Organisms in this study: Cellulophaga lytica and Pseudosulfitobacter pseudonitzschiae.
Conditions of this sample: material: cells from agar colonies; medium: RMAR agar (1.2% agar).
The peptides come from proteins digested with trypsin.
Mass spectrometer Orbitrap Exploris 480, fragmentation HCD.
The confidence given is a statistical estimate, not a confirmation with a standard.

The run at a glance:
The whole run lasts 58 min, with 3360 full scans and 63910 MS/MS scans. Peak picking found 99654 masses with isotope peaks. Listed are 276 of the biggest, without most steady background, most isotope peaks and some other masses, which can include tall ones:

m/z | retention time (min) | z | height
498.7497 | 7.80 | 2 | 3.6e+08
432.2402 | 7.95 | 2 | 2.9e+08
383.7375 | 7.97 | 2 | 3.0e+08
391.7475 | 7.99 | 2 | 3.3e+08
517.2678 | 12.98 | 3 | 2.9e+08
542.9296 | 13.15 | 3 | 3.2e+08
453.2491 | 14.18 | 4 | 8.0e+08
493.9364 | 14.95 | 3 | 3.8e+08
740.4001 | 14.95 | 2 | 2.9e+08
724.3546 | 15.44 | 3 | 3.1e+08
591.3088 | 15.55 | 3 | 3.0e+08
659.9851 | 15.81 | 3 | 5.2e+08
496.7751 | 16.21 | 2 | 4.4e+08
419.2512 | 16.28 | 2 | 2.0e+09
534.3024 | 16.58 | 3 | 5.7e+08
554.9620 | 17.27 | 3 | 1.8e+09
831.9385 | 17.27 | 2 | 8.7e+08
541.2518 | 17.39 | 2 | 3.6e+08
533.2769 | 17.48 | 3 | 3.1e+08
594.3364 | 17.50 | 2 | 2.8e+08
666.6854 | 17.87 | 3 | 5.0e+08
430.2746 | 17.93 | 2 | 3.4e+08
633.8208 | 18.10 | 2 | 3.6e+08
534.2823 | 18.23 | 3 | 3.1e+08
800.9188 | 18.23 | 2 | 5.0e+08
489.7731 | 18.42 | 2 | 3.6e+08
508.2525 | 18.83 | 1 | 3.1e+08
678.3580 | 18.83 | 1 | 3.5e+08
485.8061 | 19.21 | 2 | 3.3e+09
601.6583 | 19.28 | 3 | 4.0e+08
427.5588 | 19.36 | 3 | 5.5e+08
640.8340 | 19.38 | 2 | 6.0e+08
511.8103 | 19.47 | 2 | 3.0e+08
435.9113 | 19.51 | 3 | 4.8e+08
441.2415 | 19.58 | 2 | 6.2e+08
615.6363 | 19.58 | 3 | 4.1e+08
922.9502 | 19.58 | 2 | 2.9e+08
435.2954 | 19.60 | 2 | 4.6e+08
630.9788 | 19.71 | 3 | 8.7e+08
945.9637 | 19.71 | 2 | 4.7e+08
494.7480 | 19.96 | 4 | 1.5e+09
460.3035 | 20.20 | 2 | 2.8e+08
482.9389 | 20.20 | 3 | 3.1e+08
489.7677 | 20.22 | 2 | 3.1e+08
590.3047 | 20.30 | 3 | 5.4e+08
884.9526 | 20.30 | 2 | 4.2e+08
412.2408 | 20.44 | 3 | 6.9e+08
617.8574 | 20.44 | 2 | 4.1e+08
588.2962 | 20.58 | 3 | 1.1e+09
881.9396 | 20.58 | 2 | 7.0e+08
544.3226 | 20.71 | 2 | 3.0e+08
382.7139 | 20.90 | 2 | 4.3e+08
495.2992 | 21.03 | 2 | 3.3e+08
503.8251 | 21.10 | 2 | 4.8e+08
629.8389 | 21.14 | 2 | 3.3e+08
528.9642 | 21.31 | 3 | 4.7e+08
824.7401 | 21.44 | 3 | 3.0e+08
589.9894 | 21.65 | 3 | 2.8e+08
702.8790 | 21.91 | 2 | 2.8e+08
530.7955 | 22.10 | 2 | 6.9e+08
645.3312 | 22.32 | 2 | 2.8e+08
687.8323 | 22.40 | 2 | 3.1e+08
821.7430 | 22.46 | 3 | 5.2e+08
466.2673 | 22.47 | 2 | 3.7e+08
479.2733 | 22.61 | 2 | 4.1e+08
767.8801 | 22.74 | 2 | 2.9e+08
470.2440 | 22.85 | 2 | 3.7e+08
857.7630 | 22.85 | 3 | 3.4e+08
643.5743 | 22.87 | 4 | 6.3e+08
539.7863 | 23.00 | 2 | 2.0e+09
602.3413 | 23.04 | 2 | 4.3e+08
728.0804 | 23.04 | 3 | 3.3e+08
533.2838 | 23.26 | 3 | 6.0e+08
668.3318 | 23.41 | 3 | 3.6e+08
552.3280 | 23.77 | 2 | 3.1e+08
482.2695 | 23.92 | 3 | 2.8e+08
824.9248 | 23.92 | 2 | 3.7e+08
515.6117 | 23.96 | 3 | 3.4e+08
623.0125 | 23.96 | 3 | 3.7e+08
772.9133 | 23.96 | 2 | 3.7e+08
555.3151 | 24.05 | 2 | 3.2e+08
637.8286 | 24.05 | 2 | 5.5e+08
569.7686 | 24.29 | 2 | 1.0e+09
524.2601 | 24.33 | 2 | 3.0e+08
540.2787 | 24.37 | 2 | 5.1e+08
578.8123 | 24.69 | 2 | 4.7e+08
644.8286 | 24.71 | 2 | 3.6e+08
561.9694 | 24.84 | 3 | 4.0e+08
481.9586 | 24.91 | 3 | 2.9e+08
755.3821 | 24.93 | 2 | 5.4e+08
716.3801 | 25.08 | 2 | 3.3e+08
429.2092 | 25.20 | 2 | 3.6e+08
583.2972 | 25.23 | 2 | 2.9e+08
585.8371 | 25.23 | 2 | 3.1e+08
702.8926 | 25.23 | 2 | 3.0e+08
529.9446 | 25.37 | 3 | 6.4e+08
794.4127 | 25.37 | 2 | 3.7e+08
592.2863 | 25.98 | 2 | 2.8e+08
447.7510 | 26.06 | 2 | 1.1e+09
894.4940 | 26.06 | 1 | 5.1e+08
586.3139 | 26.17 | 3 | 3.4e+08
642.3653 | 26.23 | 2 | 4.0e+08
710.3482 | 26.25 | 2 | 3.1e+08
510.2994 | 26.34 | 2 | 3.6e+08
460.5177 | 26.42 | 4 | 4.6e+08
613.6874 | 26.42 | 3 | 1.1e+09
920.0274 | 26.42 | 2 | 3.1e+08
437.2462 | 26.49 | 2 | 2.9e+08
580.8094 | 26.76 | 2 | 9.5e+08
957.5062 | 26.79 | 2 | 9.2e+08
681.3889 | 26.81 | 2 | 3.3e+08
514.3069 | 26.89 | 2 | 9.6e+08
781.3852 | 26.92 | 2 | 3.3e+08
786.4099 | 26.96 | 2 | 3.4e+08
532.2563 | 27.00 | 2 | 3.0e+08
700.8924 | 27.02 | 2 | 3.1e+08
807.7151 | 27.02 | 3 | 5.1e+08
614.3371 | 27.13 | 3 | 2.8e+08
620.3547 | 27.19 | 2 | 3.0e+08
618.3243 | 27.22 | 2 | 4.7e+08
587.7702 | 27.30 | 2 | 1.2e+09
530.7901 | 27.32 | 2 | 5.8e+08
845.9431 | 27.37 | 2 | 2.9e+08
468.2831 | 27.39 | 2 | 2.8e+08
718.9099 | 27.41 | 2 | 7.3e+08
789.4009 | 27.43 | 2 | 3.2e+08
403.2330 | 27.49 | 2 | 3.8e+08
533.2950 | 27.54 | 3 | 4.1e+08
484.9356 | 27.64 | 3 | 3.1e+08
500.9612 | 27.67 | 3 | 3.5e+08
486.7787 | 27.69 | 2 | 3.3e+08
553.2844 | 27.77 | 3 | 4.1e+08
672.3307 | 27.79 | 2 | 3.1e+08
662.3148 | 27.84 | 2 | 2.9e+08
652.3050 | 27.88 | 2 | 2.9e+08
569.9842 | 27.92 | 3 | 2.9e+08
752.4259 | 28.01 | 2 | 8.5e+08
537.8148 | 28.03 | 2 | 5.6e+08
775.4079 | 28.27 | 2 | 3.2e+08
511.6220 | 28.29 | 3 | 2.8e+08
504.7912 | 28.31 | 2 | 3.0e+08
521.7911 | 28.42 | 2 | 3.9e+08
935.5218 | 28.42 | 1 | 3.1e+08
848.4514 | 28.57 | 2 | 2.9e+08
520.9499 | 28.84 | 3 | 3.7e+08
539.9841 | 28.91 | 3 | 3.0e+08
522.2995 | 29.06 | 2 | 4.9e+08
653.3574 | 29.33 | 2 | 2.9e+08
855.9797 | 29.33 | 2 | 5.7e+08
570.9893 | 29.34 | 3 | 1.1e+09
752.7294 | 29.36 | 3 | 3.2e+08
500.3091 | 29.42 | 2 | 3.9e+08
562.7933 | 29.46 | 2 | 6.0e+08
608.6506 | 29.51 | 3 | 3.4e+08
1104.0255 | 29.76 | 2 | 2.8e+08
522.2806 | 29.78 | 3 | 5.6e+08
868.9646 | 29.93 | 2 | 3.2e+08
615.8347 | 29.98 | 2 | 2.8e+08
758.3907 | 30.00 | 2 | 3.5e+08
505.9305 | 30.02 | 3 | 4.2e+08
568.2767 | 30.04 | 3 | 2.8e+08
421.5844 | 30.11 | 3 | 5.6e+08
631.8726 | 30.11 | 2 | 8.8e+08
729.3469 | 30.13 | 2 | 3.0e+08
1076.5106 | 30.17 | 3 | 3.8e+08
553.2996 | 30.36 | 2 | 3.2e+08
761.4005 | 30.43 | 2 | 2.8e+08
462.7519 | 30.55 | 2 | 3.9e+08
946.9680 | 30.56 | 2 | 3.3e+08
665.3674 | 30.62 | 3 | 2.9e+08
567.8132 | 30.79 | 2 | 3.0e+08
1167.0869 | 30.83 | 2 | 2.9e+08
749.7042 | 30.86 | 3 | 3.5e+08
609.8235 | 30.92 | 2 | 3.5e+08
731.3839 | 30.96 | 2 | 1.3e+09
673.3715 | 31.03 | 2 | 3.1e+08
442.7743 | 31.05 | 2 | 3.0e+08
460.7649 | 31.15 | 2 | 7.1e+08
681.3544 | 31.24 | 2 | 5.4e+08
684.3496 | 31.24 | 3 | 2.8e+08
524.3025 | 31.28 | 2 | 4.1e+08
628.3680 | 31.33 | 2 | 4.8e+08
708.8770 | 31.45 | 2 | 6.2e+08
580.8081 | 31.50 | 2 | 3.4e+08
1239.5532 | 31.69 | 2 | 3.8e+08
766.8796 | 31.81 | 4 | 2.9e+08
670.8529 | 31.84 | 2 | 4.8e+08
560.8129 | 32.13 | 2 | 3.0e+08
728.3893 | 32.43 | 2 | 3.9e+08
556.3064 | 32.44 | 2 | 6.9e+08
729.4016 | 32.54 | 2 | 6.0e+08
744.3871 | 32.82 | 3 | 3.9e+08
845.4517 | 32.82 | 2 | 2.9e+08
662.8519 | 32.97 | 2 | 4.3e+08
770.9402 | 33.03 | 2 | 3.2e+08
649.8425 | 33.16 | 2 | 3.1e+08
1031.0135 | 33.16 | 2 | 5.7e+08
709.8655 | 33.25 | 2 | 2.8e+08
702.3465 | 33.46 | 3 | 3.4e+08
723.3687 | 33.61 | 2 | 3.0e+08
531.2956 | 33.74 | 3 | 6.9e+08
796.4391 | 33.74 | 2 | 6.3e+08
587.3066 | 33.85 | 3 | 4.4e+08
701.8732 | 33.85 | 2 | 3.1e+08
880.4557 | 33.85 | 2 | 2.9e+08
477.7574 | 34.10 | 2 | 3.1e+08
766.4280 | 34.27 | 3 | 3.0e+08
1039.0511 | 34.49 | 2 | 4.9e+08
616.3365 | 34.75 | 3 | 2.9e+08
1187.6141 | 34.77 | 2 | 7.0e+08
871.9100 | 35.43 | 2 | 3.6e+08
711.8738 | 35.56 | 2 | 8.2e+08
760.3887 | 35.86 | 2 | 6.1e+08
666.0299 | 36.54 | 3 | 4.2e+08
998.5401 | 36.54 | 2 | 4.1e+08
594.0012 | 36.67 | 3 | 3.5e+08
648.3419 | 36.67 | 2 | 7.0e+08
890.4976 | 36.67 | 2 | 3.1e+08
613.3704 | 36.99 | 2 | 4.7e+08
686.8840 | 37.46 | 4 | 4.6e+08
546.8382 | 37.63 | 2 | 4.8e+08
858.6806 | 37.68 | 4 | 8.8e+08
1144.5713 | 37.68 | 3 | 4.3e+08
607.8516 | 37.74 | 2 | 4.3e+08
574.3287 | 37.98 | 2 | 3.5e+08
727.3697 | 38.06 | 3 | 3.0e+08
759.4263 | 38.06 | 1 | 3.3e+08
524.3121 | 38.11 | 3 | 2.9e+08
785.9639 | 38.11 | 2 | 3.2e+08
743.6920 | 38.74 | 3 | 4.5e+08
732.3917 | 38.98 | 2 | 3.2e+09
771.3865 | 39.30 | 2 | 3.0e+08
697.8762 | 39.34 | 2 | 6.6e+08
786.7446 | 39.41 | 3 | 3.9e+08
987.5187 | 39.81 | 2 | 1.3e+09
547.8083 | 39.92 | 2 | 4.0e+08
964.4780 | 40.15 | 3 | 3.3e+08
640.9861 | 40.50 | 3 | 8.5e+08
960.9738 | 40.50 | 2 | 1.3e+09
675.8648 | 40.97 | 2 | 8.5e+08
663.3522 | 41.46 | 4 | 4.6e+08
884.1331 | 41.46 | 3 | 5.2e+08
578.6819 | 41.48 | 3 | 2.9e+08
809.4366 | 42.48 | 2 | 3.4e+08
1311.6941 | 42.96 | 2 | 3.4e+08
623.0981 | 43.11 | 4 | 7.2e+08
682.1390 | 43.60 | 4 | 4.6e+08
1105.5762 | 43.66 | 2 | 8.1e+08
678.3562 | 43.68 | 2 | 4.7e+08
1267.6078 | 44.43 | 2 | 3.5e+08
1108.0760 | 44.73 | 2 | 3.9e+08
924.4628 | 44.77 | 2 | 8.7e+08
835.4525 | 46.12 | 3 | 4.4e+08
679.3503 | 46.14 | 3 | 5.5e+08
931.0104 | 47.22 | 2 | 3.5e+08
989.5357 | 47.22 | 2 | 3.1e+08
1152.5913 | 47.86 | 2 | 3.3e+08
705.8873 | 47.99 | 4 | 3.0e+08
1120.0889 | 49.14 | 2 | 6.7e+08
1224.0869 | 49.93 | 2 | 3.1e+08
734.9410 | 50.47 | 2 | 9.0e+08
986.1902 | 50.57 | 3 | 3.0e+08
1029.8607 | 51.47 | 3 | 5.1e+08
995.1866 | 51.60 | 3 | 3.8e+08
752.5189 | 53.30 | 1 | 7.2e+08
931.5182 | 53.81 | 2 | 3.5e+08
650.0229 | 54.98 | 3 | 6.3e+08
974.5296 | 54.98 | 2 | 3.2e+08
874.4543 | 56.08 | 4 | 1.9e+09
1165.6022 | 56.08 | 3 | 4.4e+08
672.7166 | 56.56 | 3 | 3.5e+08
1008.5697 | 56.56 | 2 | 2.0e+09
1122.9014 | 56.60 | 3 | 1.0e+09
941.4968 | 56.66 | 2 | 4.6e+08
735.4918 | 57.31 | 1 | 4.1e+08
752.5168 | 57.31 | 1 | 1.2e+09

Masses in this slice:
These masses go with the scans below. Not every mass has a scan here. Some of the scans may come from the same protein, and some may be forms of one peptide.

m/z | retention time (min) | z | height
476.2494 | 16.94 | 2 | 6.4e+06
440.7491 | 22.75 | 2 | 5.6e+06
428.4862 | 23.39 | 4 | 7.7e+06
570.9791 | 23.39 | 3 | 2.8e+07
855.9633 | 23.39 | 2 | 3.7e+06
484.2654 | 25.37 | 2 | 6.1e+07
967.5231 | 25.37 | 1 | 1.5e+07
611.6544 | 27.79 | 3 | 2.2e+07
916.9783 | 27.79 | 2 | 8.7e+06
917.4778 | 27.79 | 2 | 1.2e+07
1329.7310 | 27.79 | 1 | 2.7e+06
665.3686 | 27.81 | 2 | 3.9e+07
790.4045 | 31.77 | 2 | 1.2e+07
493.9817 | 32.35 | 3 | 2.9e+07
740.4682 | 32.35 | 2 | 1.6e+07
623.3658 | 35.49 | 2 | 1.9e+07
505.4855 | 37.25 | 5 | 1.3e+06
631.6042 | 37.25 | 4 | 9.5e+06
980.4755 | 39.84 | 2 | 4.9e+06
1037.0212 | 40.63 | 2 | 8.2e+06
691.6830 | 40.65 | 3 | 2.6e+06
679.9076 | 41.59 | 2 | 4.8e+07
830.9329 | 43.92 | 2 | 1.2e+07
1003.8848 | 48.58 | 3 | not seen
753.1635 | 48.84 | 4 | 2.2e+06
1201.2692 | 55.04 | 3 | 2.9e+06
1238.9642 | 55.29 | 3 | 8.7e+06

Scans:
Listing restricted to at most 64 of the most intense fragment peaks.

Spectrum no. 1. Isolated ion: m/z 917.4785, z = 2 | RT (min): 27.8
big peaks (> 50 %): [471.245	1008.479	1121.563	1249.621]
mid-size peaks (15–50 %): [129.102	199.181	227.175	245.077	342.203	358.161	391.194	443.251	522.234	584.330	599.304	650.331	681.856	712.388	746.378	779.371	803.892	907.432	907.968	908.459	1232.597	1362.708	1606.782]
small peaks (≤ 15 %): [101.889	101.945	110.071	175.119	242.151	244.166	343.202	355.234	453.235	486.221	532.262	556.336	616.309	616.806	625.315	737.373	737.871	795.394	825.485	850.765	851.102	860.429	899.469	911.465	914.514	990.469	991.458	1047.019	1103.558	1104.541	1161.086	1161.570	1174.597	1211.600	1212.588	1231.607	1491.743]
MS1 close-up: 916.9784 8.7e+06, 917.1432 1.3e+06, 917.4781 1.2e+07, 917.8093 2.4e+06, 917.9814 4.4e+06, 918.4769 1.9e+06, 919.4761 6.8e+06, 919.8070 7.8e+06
Best match: LIDEIQLTQEKMSER as its M+1 isotope
How sure: very high
Peak identities:
  1249.62 y10
  1008.48 y8
  471.25 b4
  1121.56 y9
  803.89 y13++
  908.46 precursor-NH3++
  199.18 a2
  358.16 internal-IDE
  907.43 y7
  342.20 b3
  245.08 internal-DE
  779.37 y6
  1362.71 y11
  650.33 y5
  522.23 y4
  712.39 b6
  227.18 b2
  391.19 y3
  443.25 a4
  584.33 b5
  1232.60 y10-NH3
  1606.78 y13
  681.86 y11++
  907.97 precursor-H2O++
  746.38 y12++
  556.34 a5
  175.12 y1
  625.32 y10++
  860.43 y14++
  486.22 internal-DEIQ
  990.47 y8-H2O
  616.81 y10-NH3++
  737.87 y12-NH3++
  242.15 internal-IQ
  1103.56 y9-H2O
  1231.61 y10-H2O
  1104.54 y9-NH3
  991.46 y8-NH3
  453.24 b4-H2O
  1491.74 y12
  616.31 y10-H2O++
  355.23 internal-IQL
  737.37 y12-H2O++

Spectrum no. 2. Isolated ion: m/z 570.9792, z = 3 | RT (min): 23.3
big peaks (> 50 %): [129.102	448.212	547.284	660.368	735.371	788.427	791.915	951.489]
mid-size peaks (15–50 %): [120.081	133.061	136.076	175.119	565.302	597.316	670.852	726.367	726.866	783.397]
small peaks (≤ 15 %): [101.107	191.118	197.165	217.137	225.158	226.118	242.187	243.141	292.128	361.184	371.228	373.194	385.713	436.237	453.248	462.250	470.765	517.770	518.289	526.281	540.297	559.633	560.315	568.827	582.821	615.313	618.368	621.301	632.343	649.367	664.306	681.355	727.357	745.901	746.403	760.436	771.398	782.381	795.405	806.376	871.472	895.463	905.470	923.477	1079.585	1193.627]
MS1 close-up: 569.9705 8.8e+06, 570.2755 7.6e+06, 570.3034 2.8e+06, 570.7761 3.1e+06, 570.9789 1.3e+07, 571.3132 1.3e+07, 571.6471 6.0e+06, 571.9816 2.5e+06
Best match: KLEFNKYQLVSGER
How sure: very high
Peak identities:
  660.37 y6
  547.28 y5
  448.21 y4
  788.43 y7
  735.37 y12++
  951.49 y8
  791.92 y13++
  136.08 immonium Y
  565.30 precursor-NH3+++
  726.87 y12-NH3++
  670.85 y11++
  726.37 y12-H2O++
  175.12 y1
  783.40 y13-NH3++
  597.32 y10++
  120.08 immonium F
  760.44 b6
  361.18 y3
  771.40 y7-NH3
  615.31 b5-NH3
  632.34 b5
  540.30 y9++
  1079.59 y9
  462.25 b7++
  371.23 b3
  101.11 a1
  242.19 b2
  453.25 b7-H2O++
  292.13 internal-YQ
  385.71 y7-H2O++
  526.28 b8++
  1193.63 y10
  517.77 b8-NH3++
  582.82 b9++
  225.16 b2-NH3

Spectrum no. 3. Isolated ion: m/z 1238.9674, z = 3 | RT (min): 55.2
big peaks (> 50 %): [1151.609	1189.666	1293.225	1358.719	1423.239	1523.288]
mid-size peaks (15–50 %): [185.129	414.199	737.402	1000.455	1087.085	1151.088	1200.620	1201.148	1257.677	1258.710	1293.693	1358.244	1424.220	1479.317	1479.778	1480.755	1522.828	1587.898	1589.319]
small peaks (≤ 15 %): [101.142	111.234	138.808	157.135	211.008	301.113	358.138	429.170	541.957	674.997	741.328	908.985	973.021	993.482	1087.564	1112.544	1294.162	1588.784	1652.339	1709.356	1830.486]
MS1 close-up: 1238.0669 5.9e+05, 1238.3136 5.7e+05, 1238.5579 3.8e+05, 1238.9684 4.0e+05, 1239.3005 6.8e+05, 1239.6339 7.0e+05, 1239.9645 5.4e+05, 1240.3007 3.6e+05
Best match: IANDQESLEMALVENIQRQDLDPIEIALSYQR
How sure: high
Peak identities:
  1189.67 y10
  1151.09 y19++
  1200.62 y20++
  1424.22 b25-H2O++
  185.13 b2
  737.40 y6
  1480.76 b26-H2O++
  414.20 b4
  1000.46 b9
  908.99 y15++
  973.02 y16++
  301.11 internal-AND
  358.14 internal-NDQ
  157.14 a2

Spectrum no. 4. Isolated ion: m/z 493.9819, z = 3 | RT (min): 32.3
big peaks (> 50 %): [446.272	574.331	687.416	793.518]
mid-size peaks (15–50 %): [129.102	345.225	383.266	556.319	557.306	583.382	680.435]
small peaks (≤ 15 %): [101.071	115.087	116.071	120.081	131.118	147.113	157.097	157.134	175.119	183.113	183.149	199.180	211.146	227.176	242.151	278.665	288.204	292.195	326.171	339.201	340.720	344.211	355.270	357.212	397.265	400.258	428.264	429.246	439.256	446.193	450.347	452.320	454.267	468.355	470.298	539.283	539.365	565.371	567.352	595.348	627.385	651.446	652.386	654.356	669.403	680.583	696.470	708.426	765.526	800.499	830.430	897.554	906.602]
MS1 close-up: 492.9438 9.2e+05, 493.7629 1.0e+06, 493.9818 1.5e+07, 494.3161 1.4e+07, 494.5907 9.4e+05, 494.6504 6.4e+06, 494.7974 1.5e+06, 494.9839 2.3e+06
Best match: LLKLDPIIQTGIR
How sure: very high
Peak identities:
  574.33 y5
  687.42 y6
  793.52 b7
  446.27 y4
  680.44 b6
  583.38 b5
  557.31 y5-NH3
  345.23 y3
  556.32 y5-H2O
  340.72 b6++
  565.37 b5-H2O
  175.12 y1
  454.27 internal-KLDP
  199.18 a2
  278.67 y5-H2O++
  669.40 y6-H2O
  468.36 b4
  357.21 internal-KLD
  101.07 immonium Q
  906.60 b8
  183.15 internal-PI-CO
  242.15 internal-IQ
  897.55 y8
  227.18 b2
  765.53 a7
  439.26 internal-LDPI
  627.39 y11++
  344.21 y6++
  470.30 internal-LKLD
  326.17 internal-LDP
  450.35 b4-H2O
  429.25 y4-NH3
  800.50 y7
  397.27 b7++
  355.27 b3
  211.15 internal-PI
  288.20 y2
  292.20 b5++
  428.26 y4-H2O

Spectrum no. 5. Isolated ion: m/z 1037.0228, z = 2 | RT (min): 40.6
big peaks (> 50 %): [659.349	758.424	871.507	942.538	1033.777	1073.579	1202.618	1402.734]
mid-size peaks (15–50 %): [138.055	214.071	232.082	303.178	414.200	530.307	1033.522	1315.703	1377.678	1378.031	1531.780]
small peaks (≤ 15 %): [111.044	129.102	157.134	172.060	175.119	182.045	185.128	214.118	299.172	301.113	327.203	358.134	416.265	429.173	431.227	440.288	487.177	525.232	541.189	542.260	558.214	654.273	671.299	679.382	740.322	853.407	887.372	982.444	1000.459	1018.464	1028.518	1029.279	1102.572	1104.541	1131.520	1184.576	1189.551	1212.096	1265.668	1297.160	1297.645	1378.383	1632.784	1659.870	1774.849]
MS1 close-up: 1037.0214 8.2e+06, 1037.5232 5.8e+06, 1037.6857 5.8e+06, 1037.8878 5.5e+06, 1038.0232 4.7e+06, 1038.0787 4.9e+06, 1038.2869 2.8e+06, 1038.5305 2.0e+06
Relative to scan 3, the neutral mass is about 1641.85 Da lighter. The peaks in common include that scan's b2, b4 and b9.
Best match: IANDQESLEMALVENIQR
How sure: very high
Peak identities:
  1202.62 y10
  1402.73 y12
  1073.58 y9
  659.35 y5
  942.54 y8
  871.51 y7
  758.42 y6
  1315.70 y11
  530.31 y4
  1531.78 y13
  414.20 b4
  303.18 y2
  1000.46 b9
  175.12 y1
  671.30 b6
  740.32 b7-H2O
  429.17 internal-ANDQ
  358.13 internal-NDQ
  299.17 b3
  654.27 b6-NH3
  185.13 b2
  487.18 internal-NDQE
  542.26 b5
  416.27 y3
  301.11 internal-AND
  525.23 b5-NH3
  853.41 b8-H2O
  1028.52 precursor-NH3++
  1774.85 y15
  982.44 b9-H2O
  157.13 a2

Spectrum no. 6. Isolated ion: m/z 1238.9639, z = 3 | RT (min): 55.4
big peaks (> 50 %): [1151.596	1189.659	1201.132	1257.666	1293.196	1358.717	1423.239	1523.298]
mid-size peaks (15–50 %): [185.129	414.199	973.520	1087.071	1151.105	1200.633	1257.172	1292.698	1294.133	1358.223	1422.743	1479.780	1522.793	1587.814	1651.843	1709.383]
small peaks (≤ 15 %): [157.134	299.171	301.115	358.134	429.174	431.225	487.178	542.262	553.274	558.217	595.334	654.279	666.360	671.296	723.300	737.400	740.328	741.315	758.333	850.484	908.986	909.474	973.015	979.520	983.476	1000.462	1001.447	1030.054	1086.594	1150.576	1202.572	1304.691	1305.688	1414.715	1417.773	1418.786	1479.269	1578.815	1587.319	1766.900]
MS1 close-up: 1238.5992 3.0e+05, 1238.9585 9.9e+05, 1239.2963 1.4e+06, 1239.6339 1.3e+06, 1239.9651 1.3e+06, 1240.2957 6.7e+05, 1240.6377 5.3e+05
Same precursor as scan 3 and at about the same time. Recurring here: that scan's b4, b9, y6, y10, y15++, y16++, y19++ and y20++.
Best match: IANDQESLEMALVENIQRQDLDPIEIALSYQR
How sure: very high
Peak identities:
  1189.66 y10
  1358.72 y23++ M+1
  1293.20 y22++ M+1
  1257.67 y21++ M+1
  1587.81 y27++ M+1
  1151.11 y19++
  1358.22 y23++
  1422.74 y24++
  1292.70 y22++
  1522.79 y26++
  414.20 b4
  1257.17 y21++
  1200.63 y20++
  185.13 b2
  973.52 y16++ M+1
  737.40 y6
  553.27 y4
  850.48 y7
  1587.32 y27++
  299.17 b3
  1305.69 y11 M+1
  1414.72 b13
  542.26 b5
  671.30 b6
  1086.59 y18++
  979.52 y8
  157.13 a2
  973.02 y16++
  740.33 b7-H2O
  358.13 internal-NDQ
  1578.82 y27-NH3++
  758.33 b7
  741.32 b7-NH3
  1479.27 y25++
  1418.79 y12 M+1
  1000.46 b9
  654.28 b6-NH3
  487.18 internal-NDQE
  1417.77 y12
  1304.69 y11
  301.12 internal-AND
  908.99 y15++
  666.36 y5
  595.33 y10++
  429.17 internal-ANDQ

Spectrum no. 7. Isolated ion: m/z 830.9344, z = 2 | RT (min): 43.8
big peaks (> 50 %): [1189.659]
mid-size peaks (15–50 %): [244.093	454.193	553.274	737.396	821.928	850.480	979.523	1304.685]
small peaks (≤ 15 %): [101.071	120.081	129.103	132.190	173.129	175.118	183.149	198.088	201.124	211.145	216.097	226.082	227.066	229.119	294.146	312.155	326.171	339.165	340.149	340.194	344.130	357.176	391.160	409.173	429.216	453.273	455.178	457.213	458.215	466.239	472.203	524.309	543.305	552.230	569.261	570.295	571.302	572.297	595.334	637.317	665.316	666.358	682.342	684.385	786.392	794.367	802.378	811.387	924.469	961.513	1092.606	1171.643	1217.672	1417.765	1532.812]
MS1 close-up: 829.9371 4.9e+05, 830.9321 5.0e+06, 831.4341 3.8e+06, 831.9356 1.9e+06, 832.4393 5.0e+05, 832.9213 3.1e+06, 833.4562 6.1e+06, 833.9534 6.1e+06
Against scan 6, the neutral mass is about 2054.02 Da lighter. Shared peaks include scan 6's y5, y6, y7, y8, y10, y10++, y11 and y12.
Best match: QDLDPIEIALSYQR
How sure: very high
Peak identities:
  1189.66 y10
  737.40 y6
  979.52 y8
  454.19 b4-H2O
  850.48 y7
  1304.69 y11
  244.09 b2
  553.27 y4
  821.93 precursor-H2O++
  472.20 b4
  666.36 y5
  183.15 internal-PI-CO
  455.18 b4-NH3
  357.18 b3
  1092.61 y9
  595.33 y10++
  1417.77 y12
  226.08 b2-H2O
  339.17 b3-H2O
  211.15 internal-PI
  552.23 b5-NH3
  340.15 b3-NH3
  466.24 y3
  229.12 internal-DL
  101.07 a1
  216.10 a2
  453.27 internal-PIEI
  227.07 b2-NH3
  175.12 y1
  569.26 b5
  961.51 y8-H2O
  1532.81 y13
  665.32 b6-NH3
  524.31 internal-PIEIA
  1171.64 y10-H2O
  682.34 b6
  326.17 internal-LDP
  811.39 b7
  924.47 b8
  173.13 internal-LS-CO
  201.12 internal-LS

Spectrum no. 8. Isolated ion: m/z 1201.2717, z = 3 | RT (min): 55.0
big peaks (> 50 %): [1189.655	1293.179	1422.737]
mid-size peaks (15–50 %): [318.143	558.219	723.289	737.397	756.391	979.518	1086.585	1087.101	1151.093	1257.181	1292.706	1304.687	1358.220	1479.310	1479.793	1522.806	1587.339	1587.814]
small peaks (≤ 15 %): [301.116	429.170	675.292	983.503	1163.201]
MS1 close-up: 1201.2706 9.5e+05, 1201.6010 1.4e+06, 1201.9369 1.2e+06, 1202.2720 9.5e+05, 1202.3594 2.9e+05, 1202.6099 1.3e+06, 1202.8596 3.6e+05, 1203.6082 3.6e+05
Compared with scan 6, this peptide measures about 113.08 Da lighter. Recurring here: scan 6's y18++, y19++, y21++, y22++, y23++, y24++, y26++ and y27++. Moved by the same mass: that scan's b4 to 301.12 (b3 here), b6 to 558.22 (b5 here).
Best match: ANDQESLEMALVENIQRQDLDPIEIALSYQR
How sure: high
Peak identities:
  1189.66 y10
  1422.74 y24++
  1358.22 y23++
  1151.09 y19++
  1292.71 y22++
  1522.81 y26++
  1257.18 y21++
  1086.59 y18++
  737.40 y6
  1479.31 y25++
  558.22 b5
  1587.34 y27++
  979.52 y8
  1304.69 y11
  301.12 b3
  429.17 b4

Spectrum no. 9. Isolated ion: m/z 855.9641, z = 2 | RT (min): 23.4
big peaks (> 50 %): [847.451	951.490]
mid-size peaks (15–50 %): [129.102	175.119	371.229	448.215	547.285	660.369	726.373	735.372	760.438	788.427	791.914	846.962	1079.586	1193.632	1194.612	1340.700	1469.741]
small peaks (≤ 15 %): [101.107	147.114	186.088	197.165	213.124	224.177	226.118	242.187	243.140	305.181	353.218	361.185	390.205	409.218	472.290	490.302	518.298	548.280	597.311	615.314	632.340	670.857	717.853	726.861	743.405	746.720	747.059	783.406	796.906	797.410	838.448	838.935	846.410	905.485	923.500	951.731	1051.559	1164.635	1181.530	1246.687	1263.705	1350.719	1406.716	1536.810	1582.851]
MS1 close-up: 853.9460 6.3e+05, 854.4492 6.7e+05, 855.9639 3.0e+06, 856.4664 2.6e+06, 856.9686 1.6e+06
Same neutral mass as scan 2, at another charge and at about the same time. Shared peaks include that scan's y6, y7, y8, y9, y10, y11++, y12++ and y13++.
Best match: KLEFNKYQLVSGER
How sure: very high
Peak identities:
  847.45 precursor-NH3++
  951.49 y8
  735.37 y12++
  791.91 y13++
  1340.70 y11
  1193.63 y10
  1079.59 y9
  788.43 y7
  448.22 y4
  846.96 precursor-H2O++
  760.44 b6
  1469.74 y12
  660.37 y6
  175.12 y1
  371.23 b3
  547.29 y5
  726.37 y12-H2O++
  615.31 b5-NH3
  1263.71 b10
  726.86 y12-NH3++
  518.30 b4
  353.22 b3-H2O
  1051.56 b8
  923.50 b7
  632.34 b5
  670.86 y11++
  361.19 y3
  242.19 b2
  1536.81 b13
  1164.64 b9
  224.18 b2-H2O
  905.49 b7-H2O
  490.30 a4
  1246.69 b10-NH3
  101.11 a1
  743.41 b6-NH3
  390.21 internal-LEF
  783.41 y13-NH3++

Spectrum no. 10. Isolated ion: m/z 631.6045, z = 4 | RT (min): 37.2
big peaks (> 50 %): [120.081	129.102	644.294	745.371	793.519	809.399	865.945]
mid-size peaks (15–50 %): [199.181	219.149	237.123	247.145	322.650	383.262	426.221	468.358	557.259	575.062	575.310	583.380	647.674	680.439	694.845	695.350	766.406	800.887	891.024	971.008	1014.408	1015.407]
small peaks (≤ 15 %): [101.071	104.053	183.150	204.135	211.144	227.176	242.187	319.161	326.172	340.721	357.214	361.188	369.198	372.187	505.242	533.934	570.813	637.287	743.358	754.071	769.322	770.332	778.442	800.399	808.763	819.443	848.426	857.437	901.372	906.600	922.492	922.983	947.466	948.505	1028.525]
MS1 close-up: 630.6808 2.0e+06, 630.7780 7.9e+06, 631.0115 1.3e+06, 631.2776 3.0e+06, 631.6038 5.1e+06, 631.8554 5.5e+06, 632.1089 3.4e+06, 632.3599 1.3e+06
Against scan 4, this peptide measures about 1043.47 Da heavier. Recurring here: scan 4's b2, b4, b5, b6, b6++, b7 and b8. Shifted by that mass, divided by the ion's charge: scan 4's y6++ to 865.95 (y16++ here).
Best match: LLKLDPIIQTGIRDGFVSMGHGR
How sure: very high
Peak identities:
  809.40 y15++
  865.95 y16++
  745.37 y14++
  120.08 immonium F
  644.29 y6
  793.52 b7
  647.67 y18+++
  426.22 y4
  219.15 internal-FV-CO
  800.89 y15-NH3++
  583.38 b5
  695.35 y13++ M+1
  680.44 b6
  694.85 y13++
  575.31 y21++++ M+1
  971.01 y18++
  199.18 a2
  557.26 y5
  766.41 y21+++
  468.36 b4
  891.02 b16++
  247.15 internal-FV
  575.06 y21++++
  322.65 y6++
  104.05 immonium M
  357.21 internal-KLD
  183.15 internal-PI-CO
  326.17 internal-LDP
  1028.53 y19++
  242.19 internal-LK
  211.14 internal-PI
  906.60 b8
  227.18 b2
  947.47 y9
  340.72 b6++
  922.49 y17++
  369.20 y3
  743.36 y7
  857.44 y16-NH3++
  800.40 y15-H2O++
  101.07 immonium Q
  372.19 y7++

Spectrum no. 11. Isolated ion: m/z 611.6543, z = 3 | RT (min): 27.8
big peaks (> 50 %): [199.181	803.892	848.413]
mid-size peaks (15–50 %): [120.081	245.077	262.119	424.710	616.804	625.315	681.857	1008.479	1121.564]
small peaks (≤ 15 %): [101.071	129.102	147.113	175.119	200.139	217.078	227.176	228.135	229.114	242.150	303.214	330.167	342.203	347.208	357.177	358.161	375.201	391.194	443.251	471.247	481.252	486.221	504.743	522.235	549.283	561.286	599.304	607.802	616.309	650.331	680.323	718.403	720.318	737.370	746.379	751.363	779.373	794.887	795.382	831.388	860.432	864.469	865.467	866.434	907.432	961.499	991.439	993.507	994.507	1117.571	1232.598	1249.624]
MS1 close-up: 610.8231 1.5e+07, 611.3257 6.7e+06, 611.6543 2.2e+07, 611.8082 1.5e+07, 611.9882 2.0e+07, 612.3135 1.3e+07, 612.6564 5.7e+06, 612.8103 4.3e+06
Best match: LIDEIQLTQEKMSER
How sure: very high
Peak identities:
  803.89 y13++
  199.18 a2
  1008.48 y8
  1121.56 y9
  245.08 internal-DE
  616.80 y10-NH3++
  681.86 y11++
  625.32 y10++
  1249.62 y10
  358.16 internal-IDE
  907.43 y7
  227.18 b2
  860.43 y14++
  746.38 y12++
  779.37 y6
  616.31 y10-H2O++
  561.29 y9++
  650.33 y5
  242.15 internal-IQ
  795.38 y13-NH3++
  486.22 internal-DEIQ
  522.24 y4
  504.74 y8++
  391.19 y3
  342.20 b3
  175.12 y1
  471.25 b4
  737.37 y12-H2O++
  794.89 y13-H2O++
  101.07 immonium Q
  1232.60 y10-NH3
  443.25 a4
Probably mixed in: GGFIPAMMDRK/2 at m/z 611.81, with y1 147.11, b3 262.12, y2 303.21, b4 375.20, y4 549.28, y5 680.32, y6 751.36, y7 848.41, y8 961.50

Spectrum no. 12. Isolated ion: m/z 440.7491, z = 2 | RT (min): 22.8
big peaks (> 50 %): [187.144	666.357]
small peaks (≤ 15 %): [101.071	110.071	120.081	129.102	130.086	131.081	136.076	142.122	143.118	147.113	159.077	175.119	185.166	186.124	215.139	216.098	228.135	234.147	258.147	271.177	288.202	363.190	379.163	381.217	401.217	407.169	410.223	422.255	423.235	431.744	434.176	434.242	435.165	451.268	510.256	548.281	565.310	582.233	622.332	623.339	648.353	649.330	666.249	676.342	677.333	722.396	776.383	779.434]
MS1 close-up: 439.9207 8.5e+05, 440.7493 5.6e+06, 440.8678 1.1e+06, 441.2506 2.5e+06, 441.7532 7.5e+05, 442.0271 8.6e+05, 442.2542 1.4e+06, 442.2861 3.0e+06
Best match: TITNYLR
How sure: very high
Peak identities:
  666.36 y5
  187.14 a2
  565.31 y4
  215.14 b2
  175.12 y1
  779.43 y6
  451.27 y3
  379.16 internal-TNY
  649.33 y5-NH3
  381.22 y6-H2O++
  431.74 precursor-H2O++
  216.10 internal-TN
  288.20 y2
  434.24 y3-NH3
  648.35 y5-H2O
  548.28 y4-NH3
  136.08 immonium Y
  271.18 y2-NH3

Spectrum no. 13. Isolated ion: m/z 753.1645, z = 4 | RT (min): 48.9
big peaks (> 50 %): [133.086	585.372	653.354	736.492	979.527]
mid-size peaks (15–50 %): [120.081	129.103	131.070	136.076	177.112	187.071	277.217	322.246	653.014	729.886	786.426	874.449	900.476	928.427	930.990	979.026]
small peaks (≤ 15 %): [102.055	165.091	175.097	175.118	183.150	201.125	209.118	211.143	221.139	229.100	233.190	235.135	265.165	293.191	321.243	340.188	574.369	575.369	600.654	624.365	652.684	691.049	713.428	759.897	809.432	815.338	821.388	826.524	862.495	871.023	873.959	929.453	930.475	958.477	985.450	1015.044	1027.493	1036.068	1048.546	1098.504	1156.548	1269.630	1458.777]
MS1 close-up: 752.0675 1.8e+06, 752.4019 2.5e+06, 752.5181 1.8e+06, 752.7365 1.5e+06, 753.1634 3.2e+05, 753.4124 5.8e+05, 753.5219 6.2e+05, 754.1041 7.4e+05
Best match: SHFNEEALVELSTSIKELGVIQPITVR
How sure: high
Peak identities:
  585.37 y5
  120.08 immonium F
  928.43 b8
  293.19 y5++
  713.43 y6
  815.34 b7
  1027.49 b9
  102.06 immonium E
  862.50 y16-NH3++
  1156.55 b10
  1269.63 b11
  871.02 y16++
  826.52 y7
  175.12 y1

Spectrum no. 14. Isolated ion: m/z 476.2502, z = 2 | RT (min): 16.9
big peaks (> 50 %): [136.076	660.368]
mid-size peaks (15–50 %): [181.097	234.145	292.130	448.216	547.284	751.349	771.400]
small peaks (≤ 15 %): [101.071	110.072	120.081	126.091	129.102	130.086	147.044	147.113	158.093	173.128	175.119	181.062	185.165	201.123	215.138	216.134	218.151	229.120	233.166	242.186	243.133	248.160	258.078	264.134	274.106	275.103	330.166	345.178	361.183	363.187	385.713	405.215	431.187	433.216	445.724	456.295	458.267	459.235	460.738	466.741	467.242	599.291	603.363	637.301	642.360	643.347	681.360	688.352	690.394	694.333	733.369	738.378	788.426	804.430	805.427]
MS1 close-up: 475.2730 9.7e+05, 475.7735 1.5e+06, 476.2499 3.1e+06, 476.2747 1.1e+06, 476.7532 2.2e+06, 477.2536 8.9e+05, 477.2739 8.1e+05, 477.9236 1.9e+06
Against scan 9, the neutral mass is about 759.43 Da lighter. Recurring here: scan 9's y1, y3, y4, y5, y6 and y7. Moved by the same mass: that scan's b8 to 292.13 (b2 here), b9 to 405.22 (b3 here).
Best match: YQLVSGER
How sure: very high
Peak identities:
  660.37 y6
  136.08 immonium Y
  547.28 y5
  292.13 b2
  448.22 y4
  771.40 y7-NH3
  275.10 b2-NH3
  385.71 y7-H2O++
  175.12 y1
  788.43 y7
  405.22 b3
  361.18 y3
  431.19 y4-NH3
  264.13 a2
  467.24 precursor-H2O++
  643.35 y6-NH3
  642.36 y6-H2O
  158.09 y1-NH3
  274.11 internal-SGE
  101.07 immonium Q

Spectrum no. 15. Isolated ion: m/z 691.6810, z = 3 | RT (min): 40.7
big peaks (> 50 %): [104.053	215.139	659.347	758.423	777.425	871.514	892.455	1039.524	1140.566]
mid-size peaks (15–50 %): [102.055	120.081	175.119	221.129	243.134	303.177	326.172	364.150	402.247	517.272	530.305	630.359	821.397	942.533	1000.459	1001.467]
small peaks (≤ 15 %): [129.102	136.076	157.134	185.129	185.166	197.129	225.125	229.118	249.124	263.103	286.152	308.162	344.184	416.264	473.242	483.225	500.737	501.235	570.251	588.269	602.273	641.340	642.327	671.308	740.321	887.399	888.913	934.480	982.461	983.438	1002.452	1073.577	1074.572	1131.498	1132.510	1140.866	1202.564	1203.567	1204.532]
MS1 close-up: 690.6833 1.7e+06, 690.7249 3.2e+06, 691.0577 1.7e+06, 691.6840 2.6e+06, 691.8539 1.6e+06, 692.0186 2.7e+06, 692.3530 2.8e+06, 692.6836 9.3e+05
The same neutral mass as scan 5, in a different charge state and at about the same time. Shared peaks include scan 5's y1, y2, y3, y4, y5, y6, y8 and y9.
Best match: IANDQESLEMALVENIQR
How sure: very high
Peak identities:
  659.35 y5
  758.42 y6
  104.05 immonium M
  530.31 y4
  1001.47 b9 M+1
  1000.46 b9
  942.53 y8
  175.12 y1
  303.18 y2
  102.06 immonium E
  1074.57 y9 M+1
  1073.58 y9
  641.34 y5-H2O
  185.13 b2
  1132.51 b10 M+1
  642.33 y5-NH3
  983.44 b9-NH3
  416.26 y3
  740.32 b7-H2O
  671.31 b6
  286.15 y2-NH3
  1131.50 b10
  157.13 a2

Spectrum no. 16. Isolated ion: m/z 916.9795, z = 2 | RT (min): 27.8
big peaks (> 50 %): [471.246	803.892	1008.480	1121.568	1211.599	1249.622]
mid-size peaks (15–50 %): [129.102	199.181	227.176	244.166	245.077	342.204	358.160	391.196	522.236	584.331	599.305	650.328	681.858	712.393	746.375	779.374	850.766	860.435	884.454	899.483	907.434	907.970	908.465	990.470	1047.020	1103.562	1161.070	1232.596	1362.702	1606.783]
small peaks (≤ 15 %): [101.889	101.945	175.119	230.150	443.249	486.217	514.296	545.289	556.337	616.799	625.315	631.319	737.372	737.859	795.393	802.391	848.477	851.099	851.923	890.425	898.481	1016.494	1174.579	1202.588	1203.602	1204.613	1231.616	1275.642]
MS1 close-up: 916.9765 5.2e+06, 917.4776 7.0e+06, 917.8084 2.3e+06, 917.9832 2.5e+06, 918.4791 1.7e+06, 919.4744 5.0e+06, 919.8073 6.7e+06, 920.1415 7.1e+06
Same neutral mass as scan 11, at another charge and at about the same time. Recurring here: scan 11's y8, y9, y10, y10++, y11++, y12++, y13++ and y14++.
Best match: LIDEIQLTQEKMSER
How sure: very high
Peak identities:
  1249.62 y10
  1008.48 y8
  471.25 b4
  1121.57 y9
  803.89 y13++
  990.47 y8-H2O
  907.43 y7
  908.47 precursor-NH3++
  199.18 a2
  358.16 internal-IDE
  1103.56 y9-H2O
  907.97 precursor-H2O++
  1362.70 y11
  342.20 b3
  1606.78 y13
  1232.60 y10-NH3
  650.33 y5
  746.38 y12++
  245.08 internal-DE
  522.24 y4
  712.39 b6
  391.20 y3
  860.44 y14++
  779.37 y6
  681.86 y11++
  584.33 b5
  227.18 b2
  175.12 y1
  443.25 a4
  625.32 y10++
  556.34 a5
  1231.62 y10-H2O
  851.92 y14-NH3++
  737.86 y12-NH3++
  737.37 y12-H2O++
  486.22 internal-DEIQ
  616.80 y10-NH3++

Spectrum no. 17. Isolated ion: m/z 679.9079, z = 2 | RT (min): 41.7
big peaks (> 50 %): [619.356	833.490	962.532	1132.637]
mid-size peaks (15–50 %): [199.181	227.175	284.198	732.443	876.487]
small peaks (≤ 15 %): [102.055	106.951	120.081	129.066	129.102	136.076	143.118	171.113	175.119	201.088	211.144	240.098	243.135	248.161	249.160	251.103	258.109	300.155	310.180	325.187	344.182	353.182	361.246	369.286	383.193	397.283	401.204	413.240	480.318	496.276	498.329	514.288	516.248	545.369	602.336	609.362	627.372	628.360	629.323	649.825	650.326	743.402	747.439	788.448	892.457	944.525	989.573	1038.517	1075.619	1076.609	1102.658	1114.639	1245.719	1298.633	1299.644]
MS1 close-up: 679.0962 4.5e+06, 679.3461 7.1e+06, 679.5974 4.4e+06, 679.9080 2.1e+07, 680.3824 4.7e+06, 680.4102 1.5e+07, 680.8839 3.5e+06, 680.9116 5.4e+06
Best match: LLGLETIPAYIR
How sure: very high
Peak identities:
  619.36 y5
  1132.64 y10
  962.53 y8
  833.49 y7
  199.18 a2
  284.20 b3
  227.18 b2
  732.44 y6
  369.29 a4
  1075.62 y9
  413.24 internal-LGLE
  609.36 b6-H2O
  143.12 internal-LG-CO
  171.11 internal-LG
  300.16 internal-GLE
  602.34 y5-NH3
  944.53 y8-H2O
  175.12 y1
  136.08 immonium Y
  1245.72 y11
  397.28 b4
  401.20 internal-GLET
  627.37 b6
  102.06 immonium E
  243.14 internal-LE
  344.18 internal-LET
  211.14 internal-IP

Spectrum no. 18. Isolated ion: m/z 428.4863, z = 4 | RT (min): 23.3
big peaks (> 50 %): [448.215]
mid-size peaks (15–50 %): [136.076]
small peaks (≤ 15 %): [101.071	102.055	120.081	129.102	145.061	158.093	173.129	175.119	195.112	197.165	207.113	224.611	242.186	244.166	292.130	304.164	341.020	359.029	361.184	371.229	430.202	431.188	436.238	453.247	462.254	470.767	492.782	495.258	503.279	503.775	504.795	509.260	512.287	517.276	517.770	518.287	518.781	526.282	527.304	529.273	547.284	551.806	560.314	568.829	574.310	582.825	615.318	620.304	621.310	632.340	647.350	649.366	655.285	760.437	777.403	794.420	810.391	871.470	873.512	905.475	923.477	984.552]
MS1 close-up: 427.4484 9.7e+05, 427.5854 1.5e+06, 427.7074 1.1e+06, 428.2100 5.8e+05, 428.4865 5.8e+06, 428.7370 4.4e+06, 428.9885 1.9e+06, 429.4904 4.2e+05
Same neutral mass as scan 2, at another charge and at about the same time. Shared peaks include scan 2's b6, b7++, b8++, b9++, y1, y3, y4 and y5.
Best match: KLEFNKYQLVSGER
How sure: very high
Peak identities:
  448.22 y4
  136.08 immonium Y
  361.18 y3
  547.28 y5
  175.12 y1
  526.28 b8++
  120.08 immonium F
  517.77 b8-NH3++
  582.83 b9++
  462.25 b7++
  371.23 b3
  632.34 b5
  431.19 y4-NH3
  615.32 b5-NH3
  292.13 internal-YQ
  453.25 b7-H2O++
  224.61 y4++
  574.31 b9-NH3++
  760.44 b6
  430.20 y4-H2O
  304.16 y2
  101.07 immonium Q
  242.19 b2
  517.28 b8-H2O++
  529.27 y5-H2O
  102.06 immonium E
  145.06 internal-SG
  158.09 y1-NH3

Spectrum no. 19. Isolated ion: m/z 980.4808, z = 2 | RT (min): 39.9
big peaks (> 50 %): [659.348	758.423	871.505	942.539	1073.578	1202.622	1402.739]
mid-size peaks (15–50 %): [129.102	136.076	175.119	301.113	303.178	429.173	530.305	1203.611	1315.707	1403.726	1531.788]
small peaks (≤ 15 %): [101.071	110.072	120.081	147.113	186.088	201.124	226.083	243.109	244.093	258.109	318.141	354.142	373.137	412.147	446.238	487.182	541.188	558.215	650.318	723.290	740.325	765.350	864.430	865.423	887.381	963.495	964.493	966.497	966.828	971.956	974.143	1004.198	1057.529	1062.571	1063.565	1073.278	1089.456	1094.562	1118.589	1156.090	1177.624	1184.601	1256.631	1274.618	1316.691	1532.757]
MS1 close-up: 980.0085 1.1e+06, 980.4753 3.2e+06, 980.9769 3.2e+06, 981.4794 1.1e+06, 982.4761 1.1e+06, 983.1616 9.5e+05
Against scan 15, this peptide measures about 113.07 Da lighter. The peaks in common include scan 15's y1, y2, y4, y5, y6, y8 and y9. Moved by the same mass: scan 15's b9 to 887.38 (b8 here).
Best match: ANDQESLEMALVENIQR
How sure: very high
Peak identities:
  1202.62 y10
  1073.58 y9
  659.35 y5
  942.54 y8
  758.42 y6
  1402.74 y12
  871.51 y7
  1315.71 y11
  530.31 y4
  1531.79 y13
  175.12 y1
  301.11 b3
  303.18 y2
  429.17 b4
  558.22 b5
  244.09 internal-DQ
  186.09 b2
  887.38 b8
  740.33 b7-H2O
  201.12 internal-SL
  1184.60 y10-H2O
  541.19 b5-NH3
  971.96 precursor-NH3++
  1089.46 b10
  258.11 internal-QE
  373.14 internal-DQE
  101.07 immonium Q
  412.15 b4-NH3
  487.18 internal-NDQE

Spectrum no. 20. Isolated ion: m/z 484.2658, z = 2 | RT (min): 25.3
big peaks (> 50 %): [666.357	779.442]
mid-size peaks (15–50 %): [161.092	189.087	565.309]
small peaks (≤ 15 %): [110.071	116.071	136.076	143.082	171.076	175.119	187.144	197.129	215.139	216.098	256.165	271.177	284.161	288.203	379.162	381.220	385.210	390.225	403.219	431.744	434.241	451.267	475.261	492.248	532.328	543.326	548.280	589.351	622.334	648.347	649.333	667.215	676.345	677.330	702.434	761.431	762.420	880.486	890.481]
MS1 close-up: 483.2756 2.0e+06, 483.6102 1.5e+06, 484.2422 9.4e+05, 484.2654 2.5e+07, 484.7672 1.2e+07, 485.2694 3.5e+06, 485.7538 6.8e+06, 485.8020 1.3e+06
Against scan 12, the neutral mass is about 87.03 Da heavier. Shared peaks include scan 12's y1, y2, y3, y4, y5 and y6.
Best match: STITNYLR
How sure: very high
Peak identities:
  666.36 y5
  779.44 y6
  565.31 y4
  189.09 b2
  161.09 a2
  284.16 b3-H2O
  187.14 internal-TI-CO
  175.12 y1
  451.27 y3
  171.08 b2-H2O
  215.14 internal-TI
  649.33 y5-NH3
  288.20 y2
  475.26 precursor-H2O++
  548.28 y4-NH3
  648.35 y5-H2O
  431.74 y7-H2O++
  761.43 y6-H2O
  762.42 y6-NH3
  379.16 internal-TNY
  880.49 y7
  381.22 y6-H2O++
  216.10 internal-TN
  197.13 internal-TI-H2O
  385.21 b4-H2O
  271.18 y2-NH3
  403.22 b4
  434.24 y3-NH3
  390.23 y6++
  492.25 internal-ITNY
  136.08 immonium Y

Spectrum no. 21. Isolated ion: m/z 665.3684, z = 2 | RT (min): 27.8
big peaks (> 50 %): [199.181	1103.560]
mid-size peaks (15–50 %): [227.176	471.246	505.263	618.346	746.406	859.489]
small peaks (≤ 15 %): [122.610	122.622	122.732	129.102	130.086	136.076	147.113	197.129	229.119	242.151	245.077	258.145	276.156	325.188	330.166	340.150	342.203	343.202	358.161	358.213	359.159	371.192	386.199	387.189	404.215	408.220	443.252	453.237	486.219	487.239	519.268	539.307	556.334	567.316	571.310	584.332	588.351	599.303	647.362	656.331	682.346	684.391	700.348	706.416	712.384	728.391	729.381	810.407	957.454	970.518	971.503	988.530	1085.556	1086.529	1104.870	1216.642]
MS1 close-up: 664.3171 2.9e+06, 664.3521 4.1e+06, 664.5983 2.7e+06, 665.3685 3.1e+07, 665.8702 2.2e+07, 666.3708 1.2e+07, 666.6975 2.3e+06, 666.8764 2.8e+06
Compared with scan 11, this peptide measures about 503.22 Da lighter. The peaks in common include that scan's b2, b3 and b4. Moved by the same mass: that scan's y5 to 147.11 (y1 here), y6 to 276.16 (y2 here), y7 to 404.22 (y3 here), y8 to 505.26 (y4 here), y9 to 618.35 (y5 here).
Best match: LIDEIQLTQEK
How sure: very high
Peak identities:
  1103.56 y9
  199.18 a2
  746.41 y6
  859.49 y7
  505.26 y4
  227.18 b2
  618.35 y5
  471.25 b4
  988.53 y8
  358.16 internal-IDE
  729.38 y6-NH3
  342.20 b3
  245.08 internal-DE
  1216.64 y10
  404.22 y3
  1086.53 y9-NH3
  728.39 y6-H2O
  443.25 a4
  1085.56 y9-H2O
  486.22 internal-DEIQ
  276.16 y2
  129.10 y1-H2O
  386.20 y3-H2O
  242.15 internal-IQ
  147.11 y1
  229.12 internal-ID
  970.52 y8-H2O
  387.19 y3-NH3
  712.38 b6
  556.33 a5
  453.24 b4-H2O
  258.15 y2-H2O
  684.39 a6
  584.33 b5
  971.50 y8-NH3
  359.16 internal-TQE
  130.09 y1-NH3
  371.19 internal-EIQ
  340.15 internal-IDE-H2O

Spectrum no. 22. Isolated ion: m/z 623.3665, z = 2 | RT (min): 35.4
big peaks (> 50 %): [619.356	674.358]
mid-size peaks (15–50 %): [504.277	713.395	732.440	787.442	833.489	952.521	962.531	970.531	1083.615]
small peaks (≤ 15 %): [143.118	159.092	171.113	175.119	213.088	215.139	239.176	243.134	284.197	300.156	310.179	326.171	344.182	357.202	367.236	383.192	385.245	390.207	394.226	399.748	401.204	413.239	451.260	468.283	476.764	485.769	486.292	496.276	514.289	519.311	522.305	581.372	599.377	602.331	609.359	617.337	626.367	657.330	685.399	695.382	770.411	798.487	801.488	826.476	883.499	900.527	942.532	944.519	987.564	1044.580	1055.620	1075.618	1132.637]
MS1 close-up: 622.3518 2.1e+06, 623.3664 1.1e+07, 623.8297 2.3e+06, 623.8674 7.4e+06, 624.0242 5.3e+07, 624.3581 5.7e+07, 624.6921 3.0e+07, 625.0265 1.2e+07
Against scan 17, the neutral mass is about 113.08 Da lighter. Shared peaks include scan 17's y1, y5, y6, y7, y8, y9 and y10. Shifted by that mass: scan 17's b3 to 171.11 (b2 here), b4 to 284.20 (b3 here), b6 to 514.29 (b5 here).
Best match: LGLETIPAYIR
How sure: very high
Peak identities:
  619.36 y5
  833.49 y7
  962.53 y8
  732.44 y6
  1132.64 y10
  496.28 b5-H2O
  171.11 b2
  284.20 b3
  143.12 a2
  944.52 y8-H2O
  175.12 y1
  602.33 y5-NH3
  243.13 internal-LE
  609.36 b6-H2O
  413.24 b4
  514.29 b5
  300.16 internal-GLE
  326.17 internal-LET-H2O
  344.18 internal-LET
  401.20 internal-GLET
  385.25 a4
  1075.62 y9
  310.18 y5++
  215.14 internal-TI
  522.31 y4
  486.29 a5

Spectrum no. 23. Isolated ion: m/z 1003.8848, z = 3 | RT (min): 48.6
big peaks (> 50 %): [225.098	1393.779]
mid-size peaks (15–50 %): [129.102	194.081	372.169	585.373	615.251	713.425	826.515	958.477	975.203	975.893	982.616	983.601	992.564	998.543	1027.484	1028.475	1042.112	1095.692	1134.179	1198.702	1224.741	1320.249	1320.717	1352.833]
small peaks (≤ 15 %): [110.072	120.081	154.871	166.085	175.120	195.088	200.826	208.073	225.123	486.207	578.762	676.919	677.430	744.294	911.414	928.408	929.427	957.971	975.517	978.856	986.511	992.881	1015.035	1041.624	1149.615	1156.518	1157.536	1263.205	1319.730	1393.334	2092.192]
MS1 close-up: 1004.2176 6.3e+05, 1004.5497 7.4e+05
Same neutral mass as scan 13, at another charge and at about the same time. Shared peaks include scan 13's b8, b9, y1, y5, y6 and y7.
Best match: SHFNEEALVELSTSIKELGVIQPITVR
How sure: very high
Peak identities:
  225.10 b2
  982.62 y9
  1224.74 y11
  372.17 b3
  585.37 y5
  826.52 y7
  1352.83 y12
  958.48 b17++ M+1
  1095.69 y10
  713.43 y6
  1027.48 b9
  615.25 b5
  928.41 b8
  957.97 b17++
  1041.62 y19++
  1319.73 y24++
  676.92 y12++
  1156.52 b10
  110.07 immonium H
  486.21 b4
  744.29 b6
  578.76 b10++
  175.12 y1
  120.08 immonium F

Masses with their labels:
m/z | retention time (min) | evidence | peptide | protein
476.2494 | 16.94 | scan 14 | YQLVSGER | ParB-like partition protein (F0RH45)
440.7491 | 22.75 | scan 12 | TITNYLR | ParB-like partition protein (F0RH45)
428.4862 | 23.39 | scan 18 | KLEFNKYQLVSGER | ParB-like partition protein (F0RH45)
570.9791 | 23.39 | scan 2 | KLEFNKYQLVSGER | ParB-like partition protein (F0RH45)
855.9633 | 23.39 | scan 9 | KLEFNKYQLVSGER | ParB-like partition protein (F0RH45)
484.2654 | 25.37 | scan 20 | STITNYLR | ParB-like partition protein (F0RH45)
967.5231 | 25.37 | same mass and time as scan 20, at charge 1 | STITNYLR | ParB-like partition protein (F0RH45)
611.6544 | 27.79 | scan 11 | LIDEIQLTQEKMSER | ParB-like partition protein (F0RH45)
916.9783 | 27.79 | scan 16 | LIDEIQLTQEKMSER | ParB-like partition protein (F0RH45)
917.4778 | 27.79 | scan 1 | LIDEIQLTQEKMSER as its M+1 isotope | ParB-like partition protein (F0RH45)
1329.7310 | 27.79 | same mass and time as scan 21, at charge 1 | LIDEIQLTQEK | ParB-like partition protein (F0RH45)
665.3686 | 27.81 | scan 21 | LIDEIQLTQEK | ParB-like partition protein (F0RH45)
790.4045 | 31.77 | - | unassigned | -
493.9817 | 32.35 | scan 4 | LLKLDPIIQTGIR | ParB-like partition protein (F0RH45)
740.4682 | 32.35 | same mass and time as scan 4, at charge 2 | LLKLDPIIQTGIR | ParB-like partition protein (F0RH45)
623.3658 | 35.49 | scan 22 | LGLETIPAYIR | ParB-like partition protein (F0RH45)
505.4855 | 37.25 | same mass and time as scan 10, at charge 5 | LLKLDPIIQTGIRDGFVSMGHGR | ParB-like partition protein (F0RH45)
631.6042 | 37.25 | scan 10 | LLKLDPIIQTGIRDGFVSMGHGR | ParB-like partition protein (F0RH45)
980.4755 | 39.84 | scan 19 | ANDQESLEMALVENIQR | ParB-like partition protein (F0RH45)
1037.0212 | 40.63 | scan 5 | IANDQESLEMALVENIQR | ParB-like partition protein (F0RH45)
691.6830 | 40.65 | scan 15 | IANDQESLEMALVENIQR | ParB-like partition protein (F0RH45)
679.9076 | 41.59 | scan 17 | LLGLETIPAYIR | ParB-like partition protein (F0RH45)
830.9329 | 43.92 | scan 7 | QDLDPIEIALSYQR | ParB-like partition protein (F0RH45)
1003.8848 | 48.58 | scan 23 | SHFNEEALVELSTSIKELGVIQPITVR | ParB-like partition protein (F0RH45)
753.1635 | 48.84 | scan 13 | SHFNEEALVELSTSIKELGVIQPITVR | ParB-like partition protein (F0RH45)
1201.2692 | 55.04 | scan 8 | ANDQESLEMALVENIQRQDLDPIEIALSYQR | ParB-like partition protein (F0RH45)
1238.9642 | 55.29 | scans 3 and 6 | IANDQESLEMALVENIQRQDLDPIEIALSYQR | ParB-like partition protein (F0RH45)

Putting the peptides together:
- Scans 1, 2, 3, 4, 5, 6, 7, 8, 9, 10, 11, 12, 13, 14, 15, 16, 17, 18, 19, 20, 21, 22 and 23: 16 peptides of ParB-like partition protein (Celly_0248, F0RH45). These scans cover residues 57-97, 104-162 and 168-198 of its 301 residues.